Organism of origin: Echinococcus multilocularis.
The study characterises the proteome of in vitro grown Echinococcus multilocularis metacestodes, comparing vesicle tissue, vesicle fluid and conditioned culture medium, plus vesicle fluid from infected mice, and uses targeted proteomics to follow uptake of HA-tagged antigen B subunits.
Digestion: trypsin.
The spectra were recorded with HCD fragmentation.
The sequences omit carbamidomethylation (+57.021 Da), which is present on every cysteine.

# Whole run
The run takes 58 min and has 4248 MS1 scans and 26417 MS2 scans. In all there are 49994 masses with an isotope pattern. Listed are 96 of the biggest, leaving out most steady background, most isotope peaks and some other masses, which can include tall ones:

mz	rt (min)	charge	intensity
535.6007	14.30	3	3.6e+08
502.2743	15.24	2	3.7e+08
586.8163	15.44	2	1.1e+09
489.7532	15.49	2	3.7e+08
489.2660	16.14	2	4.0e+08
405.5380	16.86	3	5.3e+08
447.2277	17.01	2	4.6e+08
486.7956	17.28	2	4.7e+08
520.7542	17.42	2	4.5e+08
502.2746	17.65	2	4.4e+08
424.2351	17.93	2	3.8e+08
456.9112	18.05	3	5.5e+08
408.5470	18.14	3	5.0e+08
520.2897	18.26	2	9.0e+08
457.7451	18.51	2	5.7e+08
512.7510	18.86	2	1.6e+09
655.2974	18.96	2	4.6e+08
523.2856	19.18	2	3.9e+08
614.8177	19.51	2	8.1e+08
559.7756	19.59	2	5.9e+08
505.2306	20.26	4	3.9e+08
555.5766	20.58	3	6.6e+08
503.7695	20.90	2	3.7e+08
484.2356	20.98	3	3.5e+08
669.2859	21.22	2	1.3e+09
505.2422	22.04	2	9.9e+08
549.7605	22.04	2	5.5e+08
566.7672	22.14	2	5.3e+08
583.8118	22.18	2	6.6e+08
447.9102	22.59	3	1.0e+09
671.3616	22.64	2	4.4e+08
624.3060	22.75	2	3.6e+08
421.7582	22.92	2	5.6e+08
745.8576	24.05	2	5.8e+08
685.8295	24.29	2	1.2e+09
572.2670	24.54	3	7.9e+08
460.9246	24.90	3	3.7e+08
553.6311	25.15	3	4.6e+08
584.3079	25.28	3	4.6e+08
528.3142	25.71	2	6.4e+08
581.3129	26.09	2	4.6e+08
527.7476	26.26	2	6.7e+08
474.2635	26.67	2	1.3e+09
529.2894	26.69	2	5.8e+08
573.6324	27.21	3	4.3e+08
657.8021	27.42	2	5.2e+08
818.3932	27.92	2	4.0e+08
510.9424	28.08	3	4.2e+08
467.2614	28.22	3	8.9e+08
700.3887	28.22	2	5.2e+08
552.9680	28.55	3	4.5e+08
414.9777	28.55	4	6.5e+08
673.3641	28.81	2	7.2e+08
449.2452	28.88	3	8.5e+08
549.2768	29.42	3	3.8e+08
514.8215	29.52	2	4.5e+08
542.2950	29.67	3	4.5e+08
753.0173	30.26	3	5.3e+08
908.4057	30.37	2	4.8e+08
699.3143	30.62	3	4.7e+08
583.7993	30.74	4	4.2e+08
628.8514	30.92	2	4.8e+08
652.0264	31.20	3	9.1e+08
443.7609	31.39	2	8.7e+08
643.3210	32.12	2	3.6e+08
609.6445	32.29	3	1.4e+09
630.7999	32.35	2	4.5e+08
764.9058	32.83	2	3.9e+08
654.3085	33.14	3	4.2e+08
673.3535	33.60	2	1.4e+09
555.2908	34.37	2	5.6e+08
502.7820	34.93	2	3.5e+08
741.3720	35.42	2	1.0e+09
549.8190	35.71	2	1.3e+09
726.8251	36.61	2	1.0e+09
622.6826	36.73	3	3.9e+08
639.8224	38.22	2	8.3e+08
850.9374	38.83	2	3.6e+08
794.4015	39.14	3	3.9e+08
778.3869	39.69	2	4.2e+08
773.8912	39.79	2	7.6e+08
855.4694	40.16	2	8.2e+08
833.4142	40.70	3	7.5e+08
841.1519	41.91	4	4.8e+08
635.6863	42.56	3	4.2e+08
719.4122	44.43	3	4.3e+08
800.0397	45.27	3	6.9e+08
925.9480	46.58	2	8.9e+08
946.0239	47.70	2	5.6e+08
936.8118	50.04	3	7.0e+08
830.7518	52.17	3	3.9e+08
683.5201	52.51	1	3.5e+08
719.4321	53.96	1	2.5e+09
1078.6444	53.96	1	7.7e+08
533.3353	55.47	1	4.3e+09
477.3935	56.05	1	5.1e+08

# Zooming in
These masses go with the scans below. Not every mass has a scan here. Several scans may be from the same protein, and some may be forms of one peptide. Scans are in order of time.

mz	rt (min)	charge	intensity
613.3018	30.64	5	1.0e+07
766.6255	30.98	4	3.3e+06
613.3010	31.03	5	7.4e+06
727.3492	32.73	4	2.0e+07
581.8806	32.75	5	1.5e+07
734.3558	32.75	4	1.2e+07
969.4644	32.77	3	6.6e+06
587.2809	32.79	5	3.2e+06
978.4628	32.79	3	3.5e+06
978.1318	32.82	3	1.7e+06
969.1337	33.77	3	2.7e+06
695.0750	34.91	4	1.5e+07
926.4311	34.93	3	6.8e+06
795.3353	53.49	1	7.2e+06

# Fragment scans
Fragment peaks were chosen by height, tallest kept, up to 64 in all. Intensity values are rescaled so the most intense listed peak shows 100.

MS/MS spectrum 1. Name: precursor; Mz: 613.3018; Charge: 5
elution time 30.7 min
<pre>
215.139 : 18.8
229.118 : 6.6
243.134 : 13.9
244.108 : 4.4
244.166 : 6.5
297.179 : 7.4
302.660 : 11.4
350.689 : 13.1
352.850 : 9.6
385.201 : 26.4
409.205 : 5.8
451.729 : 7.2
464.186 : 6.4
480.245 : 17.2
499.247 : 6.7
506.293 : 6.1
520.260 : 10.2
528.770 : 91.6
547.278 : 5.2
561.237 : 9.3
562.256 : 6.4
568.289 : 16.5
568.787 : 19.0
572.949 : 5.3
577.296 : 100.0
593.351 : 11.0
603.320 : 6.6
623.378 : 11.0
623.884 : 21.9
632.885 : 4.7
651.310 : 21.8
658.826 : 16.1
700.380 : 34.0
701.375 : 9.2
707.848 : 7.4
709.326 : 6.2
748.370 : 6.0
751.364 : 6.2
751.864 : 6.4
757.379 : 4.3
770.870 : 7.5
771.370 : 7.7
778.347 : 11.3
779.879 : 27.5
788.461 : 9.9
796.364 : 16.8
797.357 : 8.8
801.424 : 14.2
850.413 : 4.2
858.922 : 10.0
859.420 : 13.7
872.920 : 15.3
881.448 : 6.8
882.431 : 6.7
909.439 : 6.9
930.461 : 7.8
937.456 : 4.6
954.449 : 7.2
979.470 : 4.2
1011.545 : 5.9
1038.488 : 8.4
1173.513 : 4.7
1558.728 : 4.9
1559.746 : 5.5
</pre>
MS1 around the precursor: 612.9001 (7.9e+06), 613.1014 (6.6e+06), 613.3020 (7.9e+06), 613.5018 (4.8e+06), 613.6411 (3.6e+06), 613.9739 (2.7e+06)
Suggested sequence: KSENYDRPPVDLSGWYPPGHGDVYRR as its M+2 isotope
Match confidence: 90%
Not ruled out: none close
Protein: UTP--glucose-1-phosphate uridylyltransferase (EmuJ_000843500, A0A068Y7S5)
Ions assigned:
y10++	577.296
y9++	528.770
b14++	779.879
y10+++	385.201
b11++	651.310
y10-NH3++	568.787
y8++	480.245
y10-H2O++	568.289
y11++	658.826
b15++	872.920
y4	593.351
b14+++	520.260
y9+++	352.850
internal PPGHGD	561.237
b14-NH3++	771.370
b14-H2O++	770.870
y4++	297.179
b12++	707.848
y7++	451.729
b16++	954.449
internal DL	229.118
internal PGHGD	464.186
y12++	751.864
b13++	751.364
y6-NH3	748.370
internal PPVD	409.205
y13	1559.746
b14	1558.728
internal GW	244.108

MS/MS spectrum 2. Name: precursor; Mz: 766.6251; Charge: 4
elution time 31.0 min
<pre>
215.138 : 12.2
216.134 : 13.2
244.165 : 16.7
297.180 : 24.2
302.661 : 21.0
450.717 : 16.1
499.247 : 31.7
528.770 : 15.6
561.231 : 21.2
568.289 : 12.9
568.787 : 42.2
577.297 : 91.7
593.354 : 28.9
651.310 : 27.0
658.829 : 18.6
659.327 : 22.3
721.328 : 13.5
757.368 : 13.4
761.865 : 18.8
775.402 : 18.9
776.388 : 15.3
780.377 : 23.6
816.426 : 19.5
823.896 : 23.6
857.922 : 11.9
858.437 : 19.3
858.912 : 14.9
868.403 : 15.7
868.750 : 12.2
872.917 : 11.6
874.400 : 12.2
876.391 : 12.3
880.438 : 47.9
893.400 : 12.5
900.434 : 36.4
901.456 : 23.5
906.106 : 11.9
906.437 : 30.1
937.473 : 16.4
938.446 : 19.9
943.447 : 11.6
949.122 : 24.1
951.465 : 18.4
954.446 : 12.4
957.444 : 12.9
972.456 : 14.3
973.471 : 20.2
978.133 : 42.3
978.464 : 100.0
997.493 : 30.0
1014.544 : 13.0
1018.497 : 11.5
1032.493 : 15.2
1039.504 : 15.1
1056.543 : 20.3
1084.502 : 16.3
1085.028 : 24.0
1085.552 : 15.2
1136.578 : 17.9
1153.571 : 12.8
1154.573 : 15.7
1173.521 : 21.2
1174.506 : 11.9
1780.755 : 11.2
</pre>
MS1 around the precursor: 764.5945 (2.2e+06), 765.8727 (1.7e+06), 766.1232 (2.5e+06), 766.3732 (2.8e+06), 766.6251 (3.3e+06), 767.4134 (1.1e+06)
Suggested sequence: KSENYDRPPVDLSGWYPPGHGDVYRR as its M+3 isotope
Match confidence: 90%
Not ruled out: none close
Protein: UTP--glucose-1-phosphate uridylyltransferase (EmuJ_000843500, A0A068Y7S5)
Ions assigned:
y25+++ iso1	978.464
y10++	577.297
y15++	880.438
y25+++	978.133
y10-NH3++	568.787
y23+++ iso1	906.437
y4	593.354
b11++	651.310
y4++	297.180
y24+++	949.122
y14++	823.896
y13++	780.377
y11++ iso1	659.327
y9	1056.543
y20+++	775.402
y11++	658.829
y9++	528.770
y9-NH3	1039.504
b8-H2O	972.456
b2	216.134
y10-H2O++	568.289
b16++	954.446
b7-NH3	876.391
y23+++	906.106
b15++	872.917

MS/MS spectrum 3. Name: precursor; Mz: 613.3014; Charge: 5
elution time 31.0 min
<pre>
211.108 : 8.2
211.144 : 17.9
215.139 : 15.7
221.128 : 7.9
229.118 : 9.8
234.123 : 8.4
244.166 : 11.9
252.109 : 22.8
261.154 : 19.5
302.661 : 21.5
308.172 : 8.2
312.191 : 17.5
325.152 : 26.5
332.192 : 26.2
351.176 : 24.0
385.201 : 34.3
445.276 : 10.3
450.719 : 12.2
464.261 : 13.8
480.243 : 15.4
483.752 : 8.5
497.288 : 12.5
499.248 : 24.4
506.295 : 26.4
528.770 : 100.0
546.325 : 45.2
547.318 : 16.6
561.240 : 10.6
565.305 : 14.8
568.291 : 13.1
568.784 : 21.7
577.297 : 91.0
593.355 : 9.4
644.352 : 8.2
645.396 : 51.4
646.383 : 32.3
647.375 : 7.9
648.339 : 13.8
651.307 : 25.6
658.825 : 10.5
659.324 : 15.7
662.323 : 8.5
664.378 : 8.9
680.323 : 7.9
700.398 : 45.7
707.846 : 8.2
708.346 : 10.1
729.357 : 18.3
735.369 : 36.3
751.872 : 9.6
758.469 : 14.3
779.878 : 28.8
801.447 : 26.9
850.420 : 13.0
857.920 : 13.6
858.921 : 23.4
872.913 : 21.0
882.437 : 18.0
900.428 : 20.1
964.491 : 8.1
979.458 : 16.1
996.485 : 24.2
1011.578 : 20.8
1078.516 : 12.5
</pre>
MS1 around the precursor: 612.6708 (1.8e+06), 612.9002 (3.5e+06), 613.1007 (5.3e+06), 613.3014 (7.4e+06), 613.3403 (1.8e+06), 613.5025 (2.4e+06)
Suggested sequence: KSENYDRPPVDLSGWYPPGHGDVYRR as its M+2 isotope
Match confidence: 90%
Not ruled out: none close
Protein: UTP--glucose-1-phosphate uridylyltransferase (EmuJ_000843500, A0A068Y7S5)
Ions assigned:
y9++	528.770
y10++	577.297
y10+++	385.201
b14++	779.878
b11++	651.307
internal GHG	252.109
y10-NH3++	568.784
b15++	872.913
y11++ iso1	659.324
y8++	480.243
y10-H2O++	568.291
internal PPGHGD	561.240
y11++	658.825
b12++ iso1	708.346
y12++	751.872
y4	593.355
b12++	707.846

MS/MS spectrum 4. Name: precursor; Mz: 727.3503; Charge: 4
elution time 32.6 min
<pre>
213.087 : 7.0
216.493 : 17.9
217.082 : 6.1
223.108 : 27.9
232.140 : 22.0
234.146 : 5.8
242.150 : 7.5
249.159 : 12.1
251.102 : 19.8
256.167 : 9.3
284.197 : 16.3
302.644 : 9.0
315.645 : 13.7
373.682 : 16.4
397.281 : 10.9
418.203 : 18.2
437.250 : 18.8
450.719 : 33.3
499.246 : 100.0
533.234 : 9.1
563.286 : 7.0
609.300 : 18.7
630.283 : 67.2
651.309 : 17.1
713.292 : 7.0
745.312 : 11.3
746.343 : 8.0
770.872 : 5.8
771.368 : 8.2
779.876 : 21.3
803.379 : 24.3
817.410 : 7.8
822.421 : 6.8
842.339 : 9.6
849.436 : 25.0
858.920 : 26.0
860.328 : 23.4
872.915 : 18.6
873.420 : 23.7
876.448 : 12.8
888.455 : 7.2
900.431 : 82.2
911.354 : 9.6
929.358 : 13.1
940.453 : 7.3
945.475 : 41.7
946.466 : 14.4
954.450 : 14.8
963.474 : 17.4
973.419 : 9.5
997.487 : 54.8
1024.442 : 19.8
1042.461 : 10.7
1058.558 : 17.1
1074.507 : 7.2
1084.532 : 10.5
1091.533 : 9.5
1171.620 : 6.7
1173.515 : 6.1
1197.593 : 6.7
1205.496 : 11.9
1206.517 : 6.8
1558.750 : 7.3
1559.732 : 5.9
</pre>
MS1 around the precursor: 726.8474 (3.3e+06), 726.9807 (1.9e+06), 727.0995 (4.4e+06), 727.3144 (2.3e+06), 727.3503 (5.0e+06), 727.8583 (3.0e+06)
Suggested sequence: KSENYDRPPVDLSGWYPPGHGDVYR as its M+2 isotope
Match confidence: 90%
Not ruled out: none close
Protein: UTP--glucose-1-phosphate uridylyltransferase (EmuJ_000843500, A0A068Y7S5)
Ions assigned:
y9++	499.246
y8	900.431
y9	997.487
y8++	450.719
y7	803.379
b15++ iso1	873.420
b14++	779.876
y3	437.250
y5	609.300
b15++	872.915
b11++	651.309
y6++	373.682
b16++	954.450
y19++	1084.532
b14-NH3++	771.368
b14	1558.750
internal SE	217.082
b14-H2O++	770.872

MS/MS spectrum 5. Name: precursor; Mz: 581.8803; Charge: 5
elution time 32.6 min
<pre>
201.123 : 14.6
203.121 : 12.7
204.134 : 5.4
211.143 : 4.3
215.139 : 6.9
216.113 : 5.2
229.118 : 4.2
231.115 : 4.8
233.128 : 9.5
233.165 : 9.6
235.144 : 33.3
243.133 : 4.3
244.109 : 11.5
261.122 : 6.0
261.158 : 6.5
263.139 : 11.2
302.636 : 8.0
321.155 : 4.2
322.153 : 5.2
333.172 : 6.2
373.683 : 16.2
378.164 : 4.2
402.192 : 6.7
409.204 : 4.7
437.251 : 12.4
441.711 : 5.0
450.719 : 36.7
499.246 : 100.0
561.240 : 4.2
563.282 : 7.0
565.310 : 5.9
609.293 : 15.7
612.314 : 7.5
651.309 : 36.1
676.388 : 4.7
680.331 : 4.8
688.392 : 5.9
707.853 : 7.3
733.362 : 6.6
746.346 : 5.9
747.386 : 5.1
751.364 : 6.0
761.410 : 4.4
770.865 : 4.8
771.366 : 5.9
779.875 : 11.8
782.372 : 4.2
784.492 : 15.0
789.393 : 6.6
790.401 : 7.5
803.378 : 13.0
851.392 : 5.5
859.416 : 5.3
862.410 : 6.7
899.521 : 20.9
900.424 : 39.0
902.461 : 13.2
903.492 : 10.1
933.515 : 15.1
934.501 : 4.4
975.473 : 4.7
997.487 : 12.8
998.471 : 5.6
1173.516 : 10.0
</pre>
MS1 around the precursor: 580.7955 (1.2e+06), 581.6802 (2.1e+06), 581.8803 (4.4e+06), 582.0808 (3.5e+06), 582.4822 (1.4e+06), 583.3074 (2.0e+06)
Suggested sequence: KSENYDRPPVDLSGWYPPGHGDVYR as its M+1 isotope
Match confidence: 90%
Not ruled out: none close
Protein: UTP--glucose-1-phosphate uridylyltransferase (EmuJ_000843500, A0A068Y7S5)
Ions assigned:
y9++	499.246
y8	900.424
y8++	450.719
b11++	651.309
internal VY-CO	235.144
y6++	373.683
y5	609.293
internal LS	201.123
y7	803.378
y9	997.487
y3	437.251
b14++	779.875
internal GW	244.109
internal VY	263.139
internal YP-CO	233.128
b5-H2O++	302.636
b12++	707.853
y7++	402.192
y9+++	333.172
b13++	751.364
internal YP	261.122
y6	746.346
b14-NH3++	771.366
y15-NH3++	851.392
internal GW-CO	216.113
y8-H2O++	441.711
b14-H2O++	770.865
internal DVY	378.164
y2-NH3	321.155
internal PPGHGD	561.240
internal DL	229.118

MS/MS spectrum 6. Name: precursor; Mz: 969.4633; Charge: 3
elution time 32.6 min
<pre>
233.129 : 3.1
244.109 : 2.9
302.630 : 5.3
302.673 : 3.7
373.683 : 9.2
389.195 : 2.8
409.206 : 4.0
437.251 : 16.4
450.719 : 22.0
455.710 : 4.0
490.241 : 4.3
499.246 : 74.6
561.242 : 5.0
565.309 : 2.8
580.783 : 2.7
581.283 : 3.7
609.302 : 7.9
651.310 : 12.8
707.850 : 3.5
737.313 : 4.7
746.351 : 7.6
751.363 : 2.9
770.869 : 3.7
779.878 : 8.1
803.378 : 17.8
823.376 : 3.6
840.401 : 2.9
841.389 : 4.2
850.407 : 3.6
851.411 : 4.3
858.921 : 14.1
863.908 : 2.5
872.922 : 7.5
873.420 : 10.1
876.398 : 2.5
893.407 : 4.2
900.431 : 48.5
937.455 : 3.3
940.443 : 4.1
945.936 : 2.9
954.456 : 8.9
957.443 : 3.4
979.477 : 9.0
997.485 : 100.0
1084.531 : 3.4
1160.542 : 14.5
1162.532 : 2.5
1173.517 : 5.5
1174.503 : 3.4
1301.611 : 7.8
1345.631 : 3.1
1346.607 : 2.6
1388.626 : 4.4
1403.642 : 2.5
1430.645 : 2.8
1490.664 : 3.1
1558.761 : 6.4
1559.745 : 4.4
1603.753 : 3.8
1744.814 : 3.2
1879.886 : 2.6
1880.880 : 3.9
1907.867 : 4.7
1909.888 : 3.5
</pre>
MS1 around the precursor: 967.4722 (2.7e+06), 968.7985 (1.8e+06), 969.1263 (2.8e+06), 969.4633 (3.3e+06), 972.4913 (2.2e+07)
Suggested sequence: KSENYDRPPVDLSGWYPPGHGDVYR as its M+2 isotope
Match confidence: 99%
Not ruled out: none close
Protein: UTP--glucose-1-phosphate uridylyltransferase (EmuJ_000843500, A0A068Y7S5)
Ions assigned:
y9	997.485
y9++	499.246
y8	900.431
y8++	450.719
y7	803.378
y3	437.251
y10	1160.542
b11++	651.310
b15++ iso1	873.420
y6++	373.683
y9-H2O	979.477
b16++	954.456
b14++	779.878
y5	609.302
b11	1301.611
y6	746.351
b15++	872.922
b14	1558.761
internal PPGHGD	561.242
b16	1907.867
b6	737.313
y24++	1388.626
y9-H2O++	490.241
b7	893.407
internal PPVD	409.206
a16 iso1	1880.880
y14	1603.753
y10++ iso1	581.283
b14-H2O++	770.869
b12++	707.850
y19++	1084.531
b15	1744.814
y13	1490.664
b16-NH3++	945.936
b13++	751.363
internal GW	244.109
internal PPGH	389.195
y10++	580.783
a16	1879.886
y11	1346.607
b7-NH3	876.398
b15-H2O++	863.908
y12	1403.642

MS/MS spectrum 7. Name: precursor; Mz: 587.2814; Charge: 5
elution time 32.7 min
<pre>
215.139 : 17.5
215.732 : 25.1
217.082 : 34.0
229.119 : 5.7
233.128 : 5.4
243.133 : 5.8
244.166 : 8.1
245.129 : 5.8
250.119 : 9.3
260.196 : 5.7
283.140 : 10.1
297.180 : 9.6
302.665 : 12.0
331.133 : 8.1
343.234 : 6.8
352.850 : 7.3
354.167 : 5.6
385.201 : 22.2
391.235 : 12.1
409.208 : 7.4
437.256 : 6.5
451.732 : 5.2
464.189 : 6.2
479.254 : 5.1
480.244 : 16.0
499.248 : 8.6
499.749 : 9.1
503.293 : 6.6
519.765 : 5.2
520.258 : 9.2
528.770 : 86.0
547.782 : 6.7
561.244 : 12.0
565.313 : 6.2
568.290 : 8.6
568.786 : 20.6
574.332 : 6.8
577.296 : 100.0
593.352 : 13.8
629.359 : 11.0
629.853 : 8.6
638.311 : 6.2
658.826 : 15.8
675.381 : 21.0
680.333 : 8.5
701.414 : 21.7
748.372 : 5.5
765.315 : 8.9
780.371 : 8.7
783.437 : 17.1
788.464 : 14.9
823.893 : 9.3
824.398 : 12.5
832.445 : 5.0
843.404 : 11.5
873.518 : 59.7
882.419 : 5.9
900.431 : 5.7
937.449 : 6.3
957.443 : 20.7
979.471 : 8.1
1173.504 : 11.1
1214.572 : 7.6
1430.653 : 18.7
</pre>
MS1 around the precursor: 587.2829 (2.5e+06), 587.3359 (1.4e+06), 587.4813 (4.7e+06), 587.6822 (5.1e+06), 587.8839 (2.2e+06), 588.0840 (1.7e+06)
Suggested sequence: SENYDRPPVDLSGWYPPGHGDVYRR
Match confidence: 99%
Not ruled out: none close
Protein: UTP--glucose-1-phosphate uridylyltransferase (EmuJ_000843500, A0A068Y7S5)
Ions assigned:
y10++	577.296
y9++	528.770
b2	217.082
y10+++	385.201
y10-NH3++	568.786
b13	1430.653
y8++	480.244
y11++	658.826
y4	593.352
y14++ iso1	824.398
internal PPGHGD	561.244
b10	1173.504
y4++	297.180
y14++	823.893
y9-NH3++	520.258
b6	765.315
y13++	780.371
y10-H2O++	568.290
internal PPVD	409.208
y9+++	352.850
internal PGHGD	464.189
internal DL	229.119
y6-NH3	748.372
y9-H2O++	519.765
y7++	451.732

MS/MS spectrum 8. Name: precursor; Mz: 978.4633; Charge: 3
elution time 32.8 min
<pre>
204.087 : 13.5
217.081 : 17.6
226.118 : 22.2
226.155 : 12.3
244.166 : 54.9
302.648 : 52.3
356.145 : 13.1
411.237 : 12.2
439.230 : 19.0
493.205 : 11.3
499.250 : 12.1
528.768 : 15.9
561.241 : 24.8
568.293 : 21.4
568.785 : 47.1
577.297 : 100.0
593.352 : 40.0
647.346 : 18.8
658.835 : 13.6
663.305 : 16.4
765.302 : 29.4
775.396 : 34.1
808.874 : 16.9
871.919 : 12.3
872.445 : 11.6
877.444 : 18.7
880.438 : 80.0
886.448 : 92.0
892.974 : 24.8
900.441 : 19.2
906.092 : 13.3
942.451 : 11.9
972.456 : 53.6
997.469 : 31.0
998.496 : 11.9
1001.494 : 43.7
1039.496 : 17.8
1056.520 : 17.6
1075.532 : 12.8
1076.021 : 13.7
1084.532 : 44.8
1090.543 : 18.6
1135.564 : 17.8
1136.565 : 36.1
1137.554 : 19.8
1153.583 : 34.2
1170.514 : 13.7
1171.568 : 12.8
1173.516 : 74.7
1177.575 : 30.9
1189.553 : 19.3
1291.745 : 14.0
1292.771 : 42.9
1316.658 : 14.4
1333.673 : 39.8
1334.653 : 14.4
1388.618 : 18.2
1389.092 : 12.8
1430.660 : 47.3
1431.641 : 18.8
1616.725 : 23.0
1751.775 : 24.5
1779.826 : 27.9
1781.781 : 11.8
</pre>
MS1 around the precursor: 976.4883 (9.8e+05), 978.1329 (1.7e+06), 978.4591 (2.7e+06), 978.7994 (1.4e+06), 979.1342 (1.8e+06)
Suggested sequence: SENYDRPPVDLSGWYPPGHGDVYRR as its M+1 isotope
Match confidence: 90%
Not ruled out: none close
Protein: UTP--glucose-1-phosphate uridylyltransferase (EmuJ_000843500, A0A068Y7S5)
Ions assigned:
y10++	577.297
y15++	880.438
b10	1173.516
parent-NH3+++	972.456
b13	1430.660
y10-NH3++	568.785
y19++	1084.532
y4	593.352
y10-NH3	1136.565
y10	1153.583
b6	765.302
b15	1779.826
internal PPGHGD	561.241
b14	1616.725
y10-H2O++	568.293
y10-H2O	1135.564
y9-NH3	1039.496
b2	217.081
y9	1056.520
b14++	808.874
y9++	528.768
y11	1316.658
y19-NH3++	1076.021
b21++	1170.514
y11++	658.835
y19-H2O++	1075.532
y15-NH3++	871.919
y8-NH3	942.451

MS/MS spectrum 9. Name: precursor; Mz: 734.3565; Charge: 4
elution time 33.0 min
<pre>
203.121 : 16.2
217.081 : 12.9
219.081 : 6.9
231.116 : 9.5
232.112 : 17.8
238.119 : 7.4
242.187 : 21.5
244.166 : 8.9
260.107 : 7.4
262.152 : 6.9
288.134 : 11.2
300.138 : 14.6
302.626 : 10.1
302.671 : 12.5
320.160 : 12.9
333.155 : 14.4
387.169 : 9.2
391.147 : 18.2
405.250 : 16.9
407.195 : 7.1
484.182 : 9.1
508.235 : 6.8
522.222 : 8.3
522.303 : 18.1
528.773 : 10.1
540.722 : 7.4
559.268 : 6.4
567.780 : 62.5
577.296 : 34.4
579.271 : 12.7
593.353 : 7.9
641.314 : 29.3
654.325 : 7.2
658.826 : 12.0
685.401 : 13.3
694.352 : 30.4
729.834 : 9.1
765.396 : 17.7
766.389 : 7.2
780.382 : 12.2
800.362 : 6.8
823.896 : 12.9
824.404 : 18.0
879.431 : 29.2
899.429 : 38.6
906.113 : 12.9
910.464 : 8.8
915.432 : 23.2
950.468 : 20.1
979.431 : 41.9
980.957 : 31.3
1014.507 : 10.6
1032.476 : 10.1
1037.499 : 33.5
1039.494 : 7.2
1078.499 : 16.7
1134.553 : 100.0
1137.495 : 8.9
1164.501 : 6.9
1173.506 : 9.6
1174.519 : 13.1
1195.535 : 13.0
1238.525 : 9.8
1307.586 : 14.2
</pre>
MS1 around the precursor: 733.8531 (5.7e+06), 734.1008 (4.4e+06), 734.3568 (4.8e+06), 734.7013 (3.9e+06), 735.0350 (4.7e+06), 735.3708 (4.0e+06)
Suggested sequence: SENYDRPPVDLSGWYPPGHGDVYRR as its M+2 isotope
Match confidence: 85%
Not ruled out: none close
Protein: UTP--glucose-1-phosphate uridylyltransferase (EmuJ_000843500, A0A068Y7S5)
Ions assigned:
y10++	577.296
y14++ iso1	824.404
y6	765.396
b10 iso1	1174.519
y14++	823.896
y23+++	906.113
b2	217.081
y13++	780.382
y11++	658.826
y9++	528.773
b10	1173.506
y4	593.353
y9-NH3	1039.494
b14-NH3++	800.362

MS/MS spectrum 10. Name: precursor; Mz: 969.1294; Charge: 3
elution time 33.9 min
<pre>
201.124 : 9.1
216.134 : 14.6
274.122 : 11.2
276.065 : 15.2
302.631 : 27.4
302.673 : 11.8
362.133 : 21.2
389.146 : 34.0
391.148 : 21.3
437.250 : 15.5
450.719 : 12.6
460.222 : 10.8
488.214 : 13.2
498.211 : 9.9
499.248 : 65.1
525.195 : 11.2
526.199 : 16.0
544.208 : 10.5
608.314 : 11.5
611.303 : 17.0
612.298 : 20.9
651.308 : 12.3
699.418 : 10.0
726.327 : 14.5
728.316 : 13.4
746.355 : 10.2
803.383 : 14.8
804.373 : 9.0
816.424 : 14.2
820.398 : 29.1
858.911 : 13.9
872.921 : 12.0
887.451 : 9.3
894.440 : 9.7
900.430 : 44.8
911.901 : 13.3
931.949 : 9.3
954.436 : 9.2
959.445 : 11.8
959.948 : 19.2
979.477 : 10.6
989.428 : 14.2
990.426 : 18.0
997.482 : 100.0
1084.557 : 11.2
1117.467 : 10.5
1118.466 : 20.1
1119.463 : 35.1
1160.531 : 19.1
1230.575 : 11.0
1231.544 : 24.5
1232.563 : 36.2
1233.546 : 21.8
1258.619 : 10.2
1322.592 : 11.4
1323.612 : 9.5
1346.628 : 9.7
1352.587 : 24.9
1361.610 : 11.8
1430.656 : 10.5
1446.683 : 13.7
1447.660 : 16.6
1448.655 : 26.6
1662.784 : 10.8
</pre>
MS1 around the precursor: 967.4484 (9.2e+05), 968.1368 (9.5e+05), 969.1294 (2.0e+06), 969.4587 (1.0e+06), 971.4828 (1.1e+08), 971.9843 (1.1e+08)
Suggested sequence: KSENYDRPPVDLSGWYPPGHGDVYR as its M+1 isotope
Match confidence: 90%
Not ruled out: none close
Protein: UTP--glucose-1-phosphate uridylyltransferase (EmuJ_000843500, A0A068Y7S5)
Ions assigned:
y9	997.482
y9++	499.248
y8	900.430
y10	1160.531
y3	437.250
y7	803.383
b2	216.134
y8++	450.719
b11++	651.308
b15++	872.921
y9-H2O	979.477
y6	746.355
y11	1346.628
b16++	954.436

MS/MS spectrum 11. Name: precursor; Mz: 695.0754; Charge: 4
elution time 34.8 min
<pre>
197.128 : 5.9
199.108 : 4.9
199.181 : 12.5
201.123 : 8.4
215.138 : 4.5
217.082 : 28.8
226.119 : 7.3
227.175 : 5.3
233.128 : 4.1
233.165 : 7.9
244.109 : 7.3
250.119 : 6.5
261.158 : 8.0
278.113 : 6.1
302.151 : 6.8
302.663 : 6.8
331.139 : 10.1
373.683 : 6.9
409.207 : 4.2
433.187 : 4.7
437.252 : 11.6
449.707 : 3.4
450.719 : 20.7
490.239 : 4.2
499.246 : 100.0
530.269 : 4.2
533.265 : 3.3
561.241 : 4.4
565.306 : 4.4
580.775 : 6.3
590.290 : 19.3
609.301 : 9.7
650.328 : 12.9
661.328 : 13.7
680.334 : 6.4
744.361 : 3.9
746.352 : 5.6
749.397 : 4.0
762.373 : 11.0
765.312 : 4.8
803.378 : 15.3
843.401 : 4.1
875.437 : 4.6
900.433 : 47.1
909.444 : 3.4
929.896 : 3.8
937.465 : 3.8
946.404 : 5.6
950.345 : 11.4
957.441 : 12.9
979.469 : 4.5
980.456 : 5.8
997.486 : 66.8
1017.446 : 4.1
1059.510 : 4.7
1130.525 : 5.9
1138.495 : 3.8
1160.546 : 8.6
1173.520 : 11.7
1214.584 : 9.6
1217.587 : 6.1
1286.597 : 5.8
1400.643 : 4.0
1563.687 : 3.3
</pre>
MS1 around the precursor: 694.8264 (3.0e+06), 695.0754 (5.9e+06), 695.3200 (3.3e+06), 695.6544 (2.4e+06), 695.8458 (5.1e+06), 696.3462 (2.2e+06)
Suggested sequence: SENYDRPPVDLSGWYPPGHGDVYR as its M+1 isotope
Match confidence: 99%
Not ruled out: none close
Protein: UTP--glucose-1-phosphate uridylyltransferase (EmuJ_000843500, A0A068Y7S5)
Ions assigned:
y9++	499.246
y9	997.486
y8	900.433
b2	217.082
y8++	450.719
y7	803.378
b10	1173.520
y3	437.252
internal SGW	331.139
y5	609.301
y21-H2O++	1214.584
y10	1160.546
internal LS	201.123
internal GW	244.109
y6++	373.683
internal NY-CO	250.119
y10++	580.775
internal NY	278.113
internal PV	197.128
b11	1286.597
y9-NH3	980.456
y6	746.352
b6	765.312
y9-H2O	979.469
internal PPGHGD	561.241
internal PPVD	409.207
y9-H2O++	490.239
y16++	909.444

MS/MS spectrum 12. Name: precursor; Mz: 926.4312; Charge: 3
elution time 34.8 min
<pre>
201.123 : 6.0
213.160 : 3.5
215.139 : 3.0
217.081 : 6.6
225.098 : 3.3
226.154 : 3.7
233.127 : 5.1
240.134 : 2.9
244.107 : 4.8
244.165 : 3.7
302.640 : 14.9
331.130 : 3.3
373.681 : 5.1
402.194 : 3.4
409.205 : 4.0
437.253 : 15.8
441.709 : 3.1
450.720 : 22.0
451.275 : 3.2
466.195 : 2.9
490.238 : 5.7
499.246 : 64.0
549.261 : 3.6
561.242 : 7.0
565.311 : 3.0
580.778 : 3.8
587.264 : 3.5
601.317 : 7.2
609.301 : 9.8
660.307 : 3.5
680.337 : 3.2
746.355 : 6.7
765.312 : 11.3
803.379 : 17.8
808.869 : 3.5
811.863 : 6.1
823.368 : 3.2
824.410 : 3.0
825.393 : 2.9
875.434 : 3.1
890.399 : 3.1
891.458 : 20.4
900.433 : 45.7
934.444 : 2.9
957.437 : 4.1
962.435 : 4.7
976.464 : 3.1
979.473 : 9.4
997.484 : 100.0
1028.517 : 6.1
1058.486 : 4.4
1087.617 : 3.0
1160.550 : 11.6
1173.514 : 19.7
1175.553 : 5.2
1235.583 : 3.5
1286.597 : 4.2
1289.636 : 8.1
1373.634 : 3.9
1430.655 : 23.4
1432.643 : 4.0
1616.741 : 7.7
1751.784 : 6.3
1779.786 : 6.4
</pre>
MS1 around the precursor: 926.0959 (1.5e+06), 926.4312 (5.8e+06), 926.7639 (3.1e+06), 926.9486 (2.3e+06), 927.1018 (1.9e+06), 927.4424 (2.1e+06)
Suggested sequence: SENYDRPPVDLSGWYPPGHGDVYR as its M+1 isotope
Match confidence: 99%
Not ruled out: none close
Protein: UTP--glucose-1-phosphate uridylyltransferase (EmuJ_000843500, A0A068Y7S5)
Ions assigned:
y9	997.484
y9++	499.246
y8	900.433
b13	1430.655
y8++	450.720
b10	1173.514
y7	803.379
y3	437.253
y10	1160.550
b6	765.312
y5	609.301
y9-H2O	979.473
b14	1616.741
internal PPGHGD	561.242
y6	746.355
b2	217.081
b15	1779.786
internal LS	201.123
y9-H2O++	490.238
y6++	373.681
internal GW	244.107
b9	1058.486
b11	1286.597
internal PPVD	409.205
b12	1373.634
y10++	580.778
b10++	587.264
b14++	808.869
y7++	402.194
b3	331.130
y8-H2O++	441.709
b15++	890.399

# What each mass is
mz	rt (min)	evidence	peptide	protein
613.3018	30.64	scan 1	KSENYDRPPVDLSGWYPPGHGDVYRR as its M+2 isotope	UTP--glucose-1-phosphate uridylyltransferase (A0A068Y7S5)
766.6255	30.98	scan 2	KSENYDRPPVDLSGWYPPGHGDVYRR as its M+3 isotope	UTP--glucose-1-phosphate uridylyltransferase (A0A068Y7S5)
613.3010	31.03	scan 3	KSENYDRPPVDLSGWYPPGHGDVYRR as its M+2 isotope	UTP--glucose-1-phosphate uridylyltransferase (A0A068Y7S5)
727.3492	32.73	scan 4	KSENYDRPPVDLSGWYPPGHGDVYR as its M+2 isotope	UTP--glucose-1-phosphate uridylyltransferase (A0A068Y7S5)
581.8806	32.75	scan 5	KSENYDRPPVDLSGWYPPGHGDVYR as its M+1 isotope	UTP--glucose-1-phosphate uridylyltransferase (A0A068Y7S5)
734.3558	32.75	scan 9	SENYDRPPVDLSGWYPPGHGDVYRR as its M+2 isotope	UTP--glucose-1-phosphate uridylyltransferase (A0A068Y7S5)
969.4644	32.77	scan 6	KSENYDRPPVDLSGWYPPGHGDVYR as its M+2 isotope	UTP--glucose-1-phosphate uridylyltransferase (A0A068Y7S5)
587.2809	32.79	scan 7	SENYDRPPVDLSGWYPPGHGDVYRR	UTP--glucose-1-phosphate uridylyltransferase (A0A068Y7S5)
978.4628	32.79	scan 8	SENYDRPPVDLSGWYPPGHGDVYRR as its M+1 isotope	UTP--glucose-1-phosphate uridylyltransferase (A0A068Y7S5)
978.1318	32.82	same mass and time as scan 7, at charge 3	SENYDRPPVDLSGWYPPGHGDVYRR	UTP--glucose-1-phosphate uridylyltransferase (A0A068Y7S5)
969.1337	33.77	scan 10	KSENYDRPPVDLSGWYPPGHGDVYR as its M+1 isotope	UTP--glucose-1-phosphate uridylyltransferase (A0A068Y7S5)
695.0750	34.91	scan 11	SENYDRPPVDLSGWYPPGHGDVYR as its M+1 isotope	UTP--glucose-1-phosphate uridylyltransferase (A0A068Y7S5)
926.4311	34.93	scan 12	SENYDRPPVDLSGWYPPGHGDVYR as its M+1 isotope	UTP--glucose-1-phosphate uridylyltransferase (A0A068Y7S5)
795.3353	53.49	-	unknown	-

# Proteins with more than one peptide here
- Scans 1, 2, 3, 4, 5, 6, 7, 8, 9, 10, 11 and 12: 4 peptides of UTP--glucose-1-phosphate uridylyltransferase (EmuJ_000843500, A0A068Y7S5). These scans cover residues 204-229 of its 507 residues.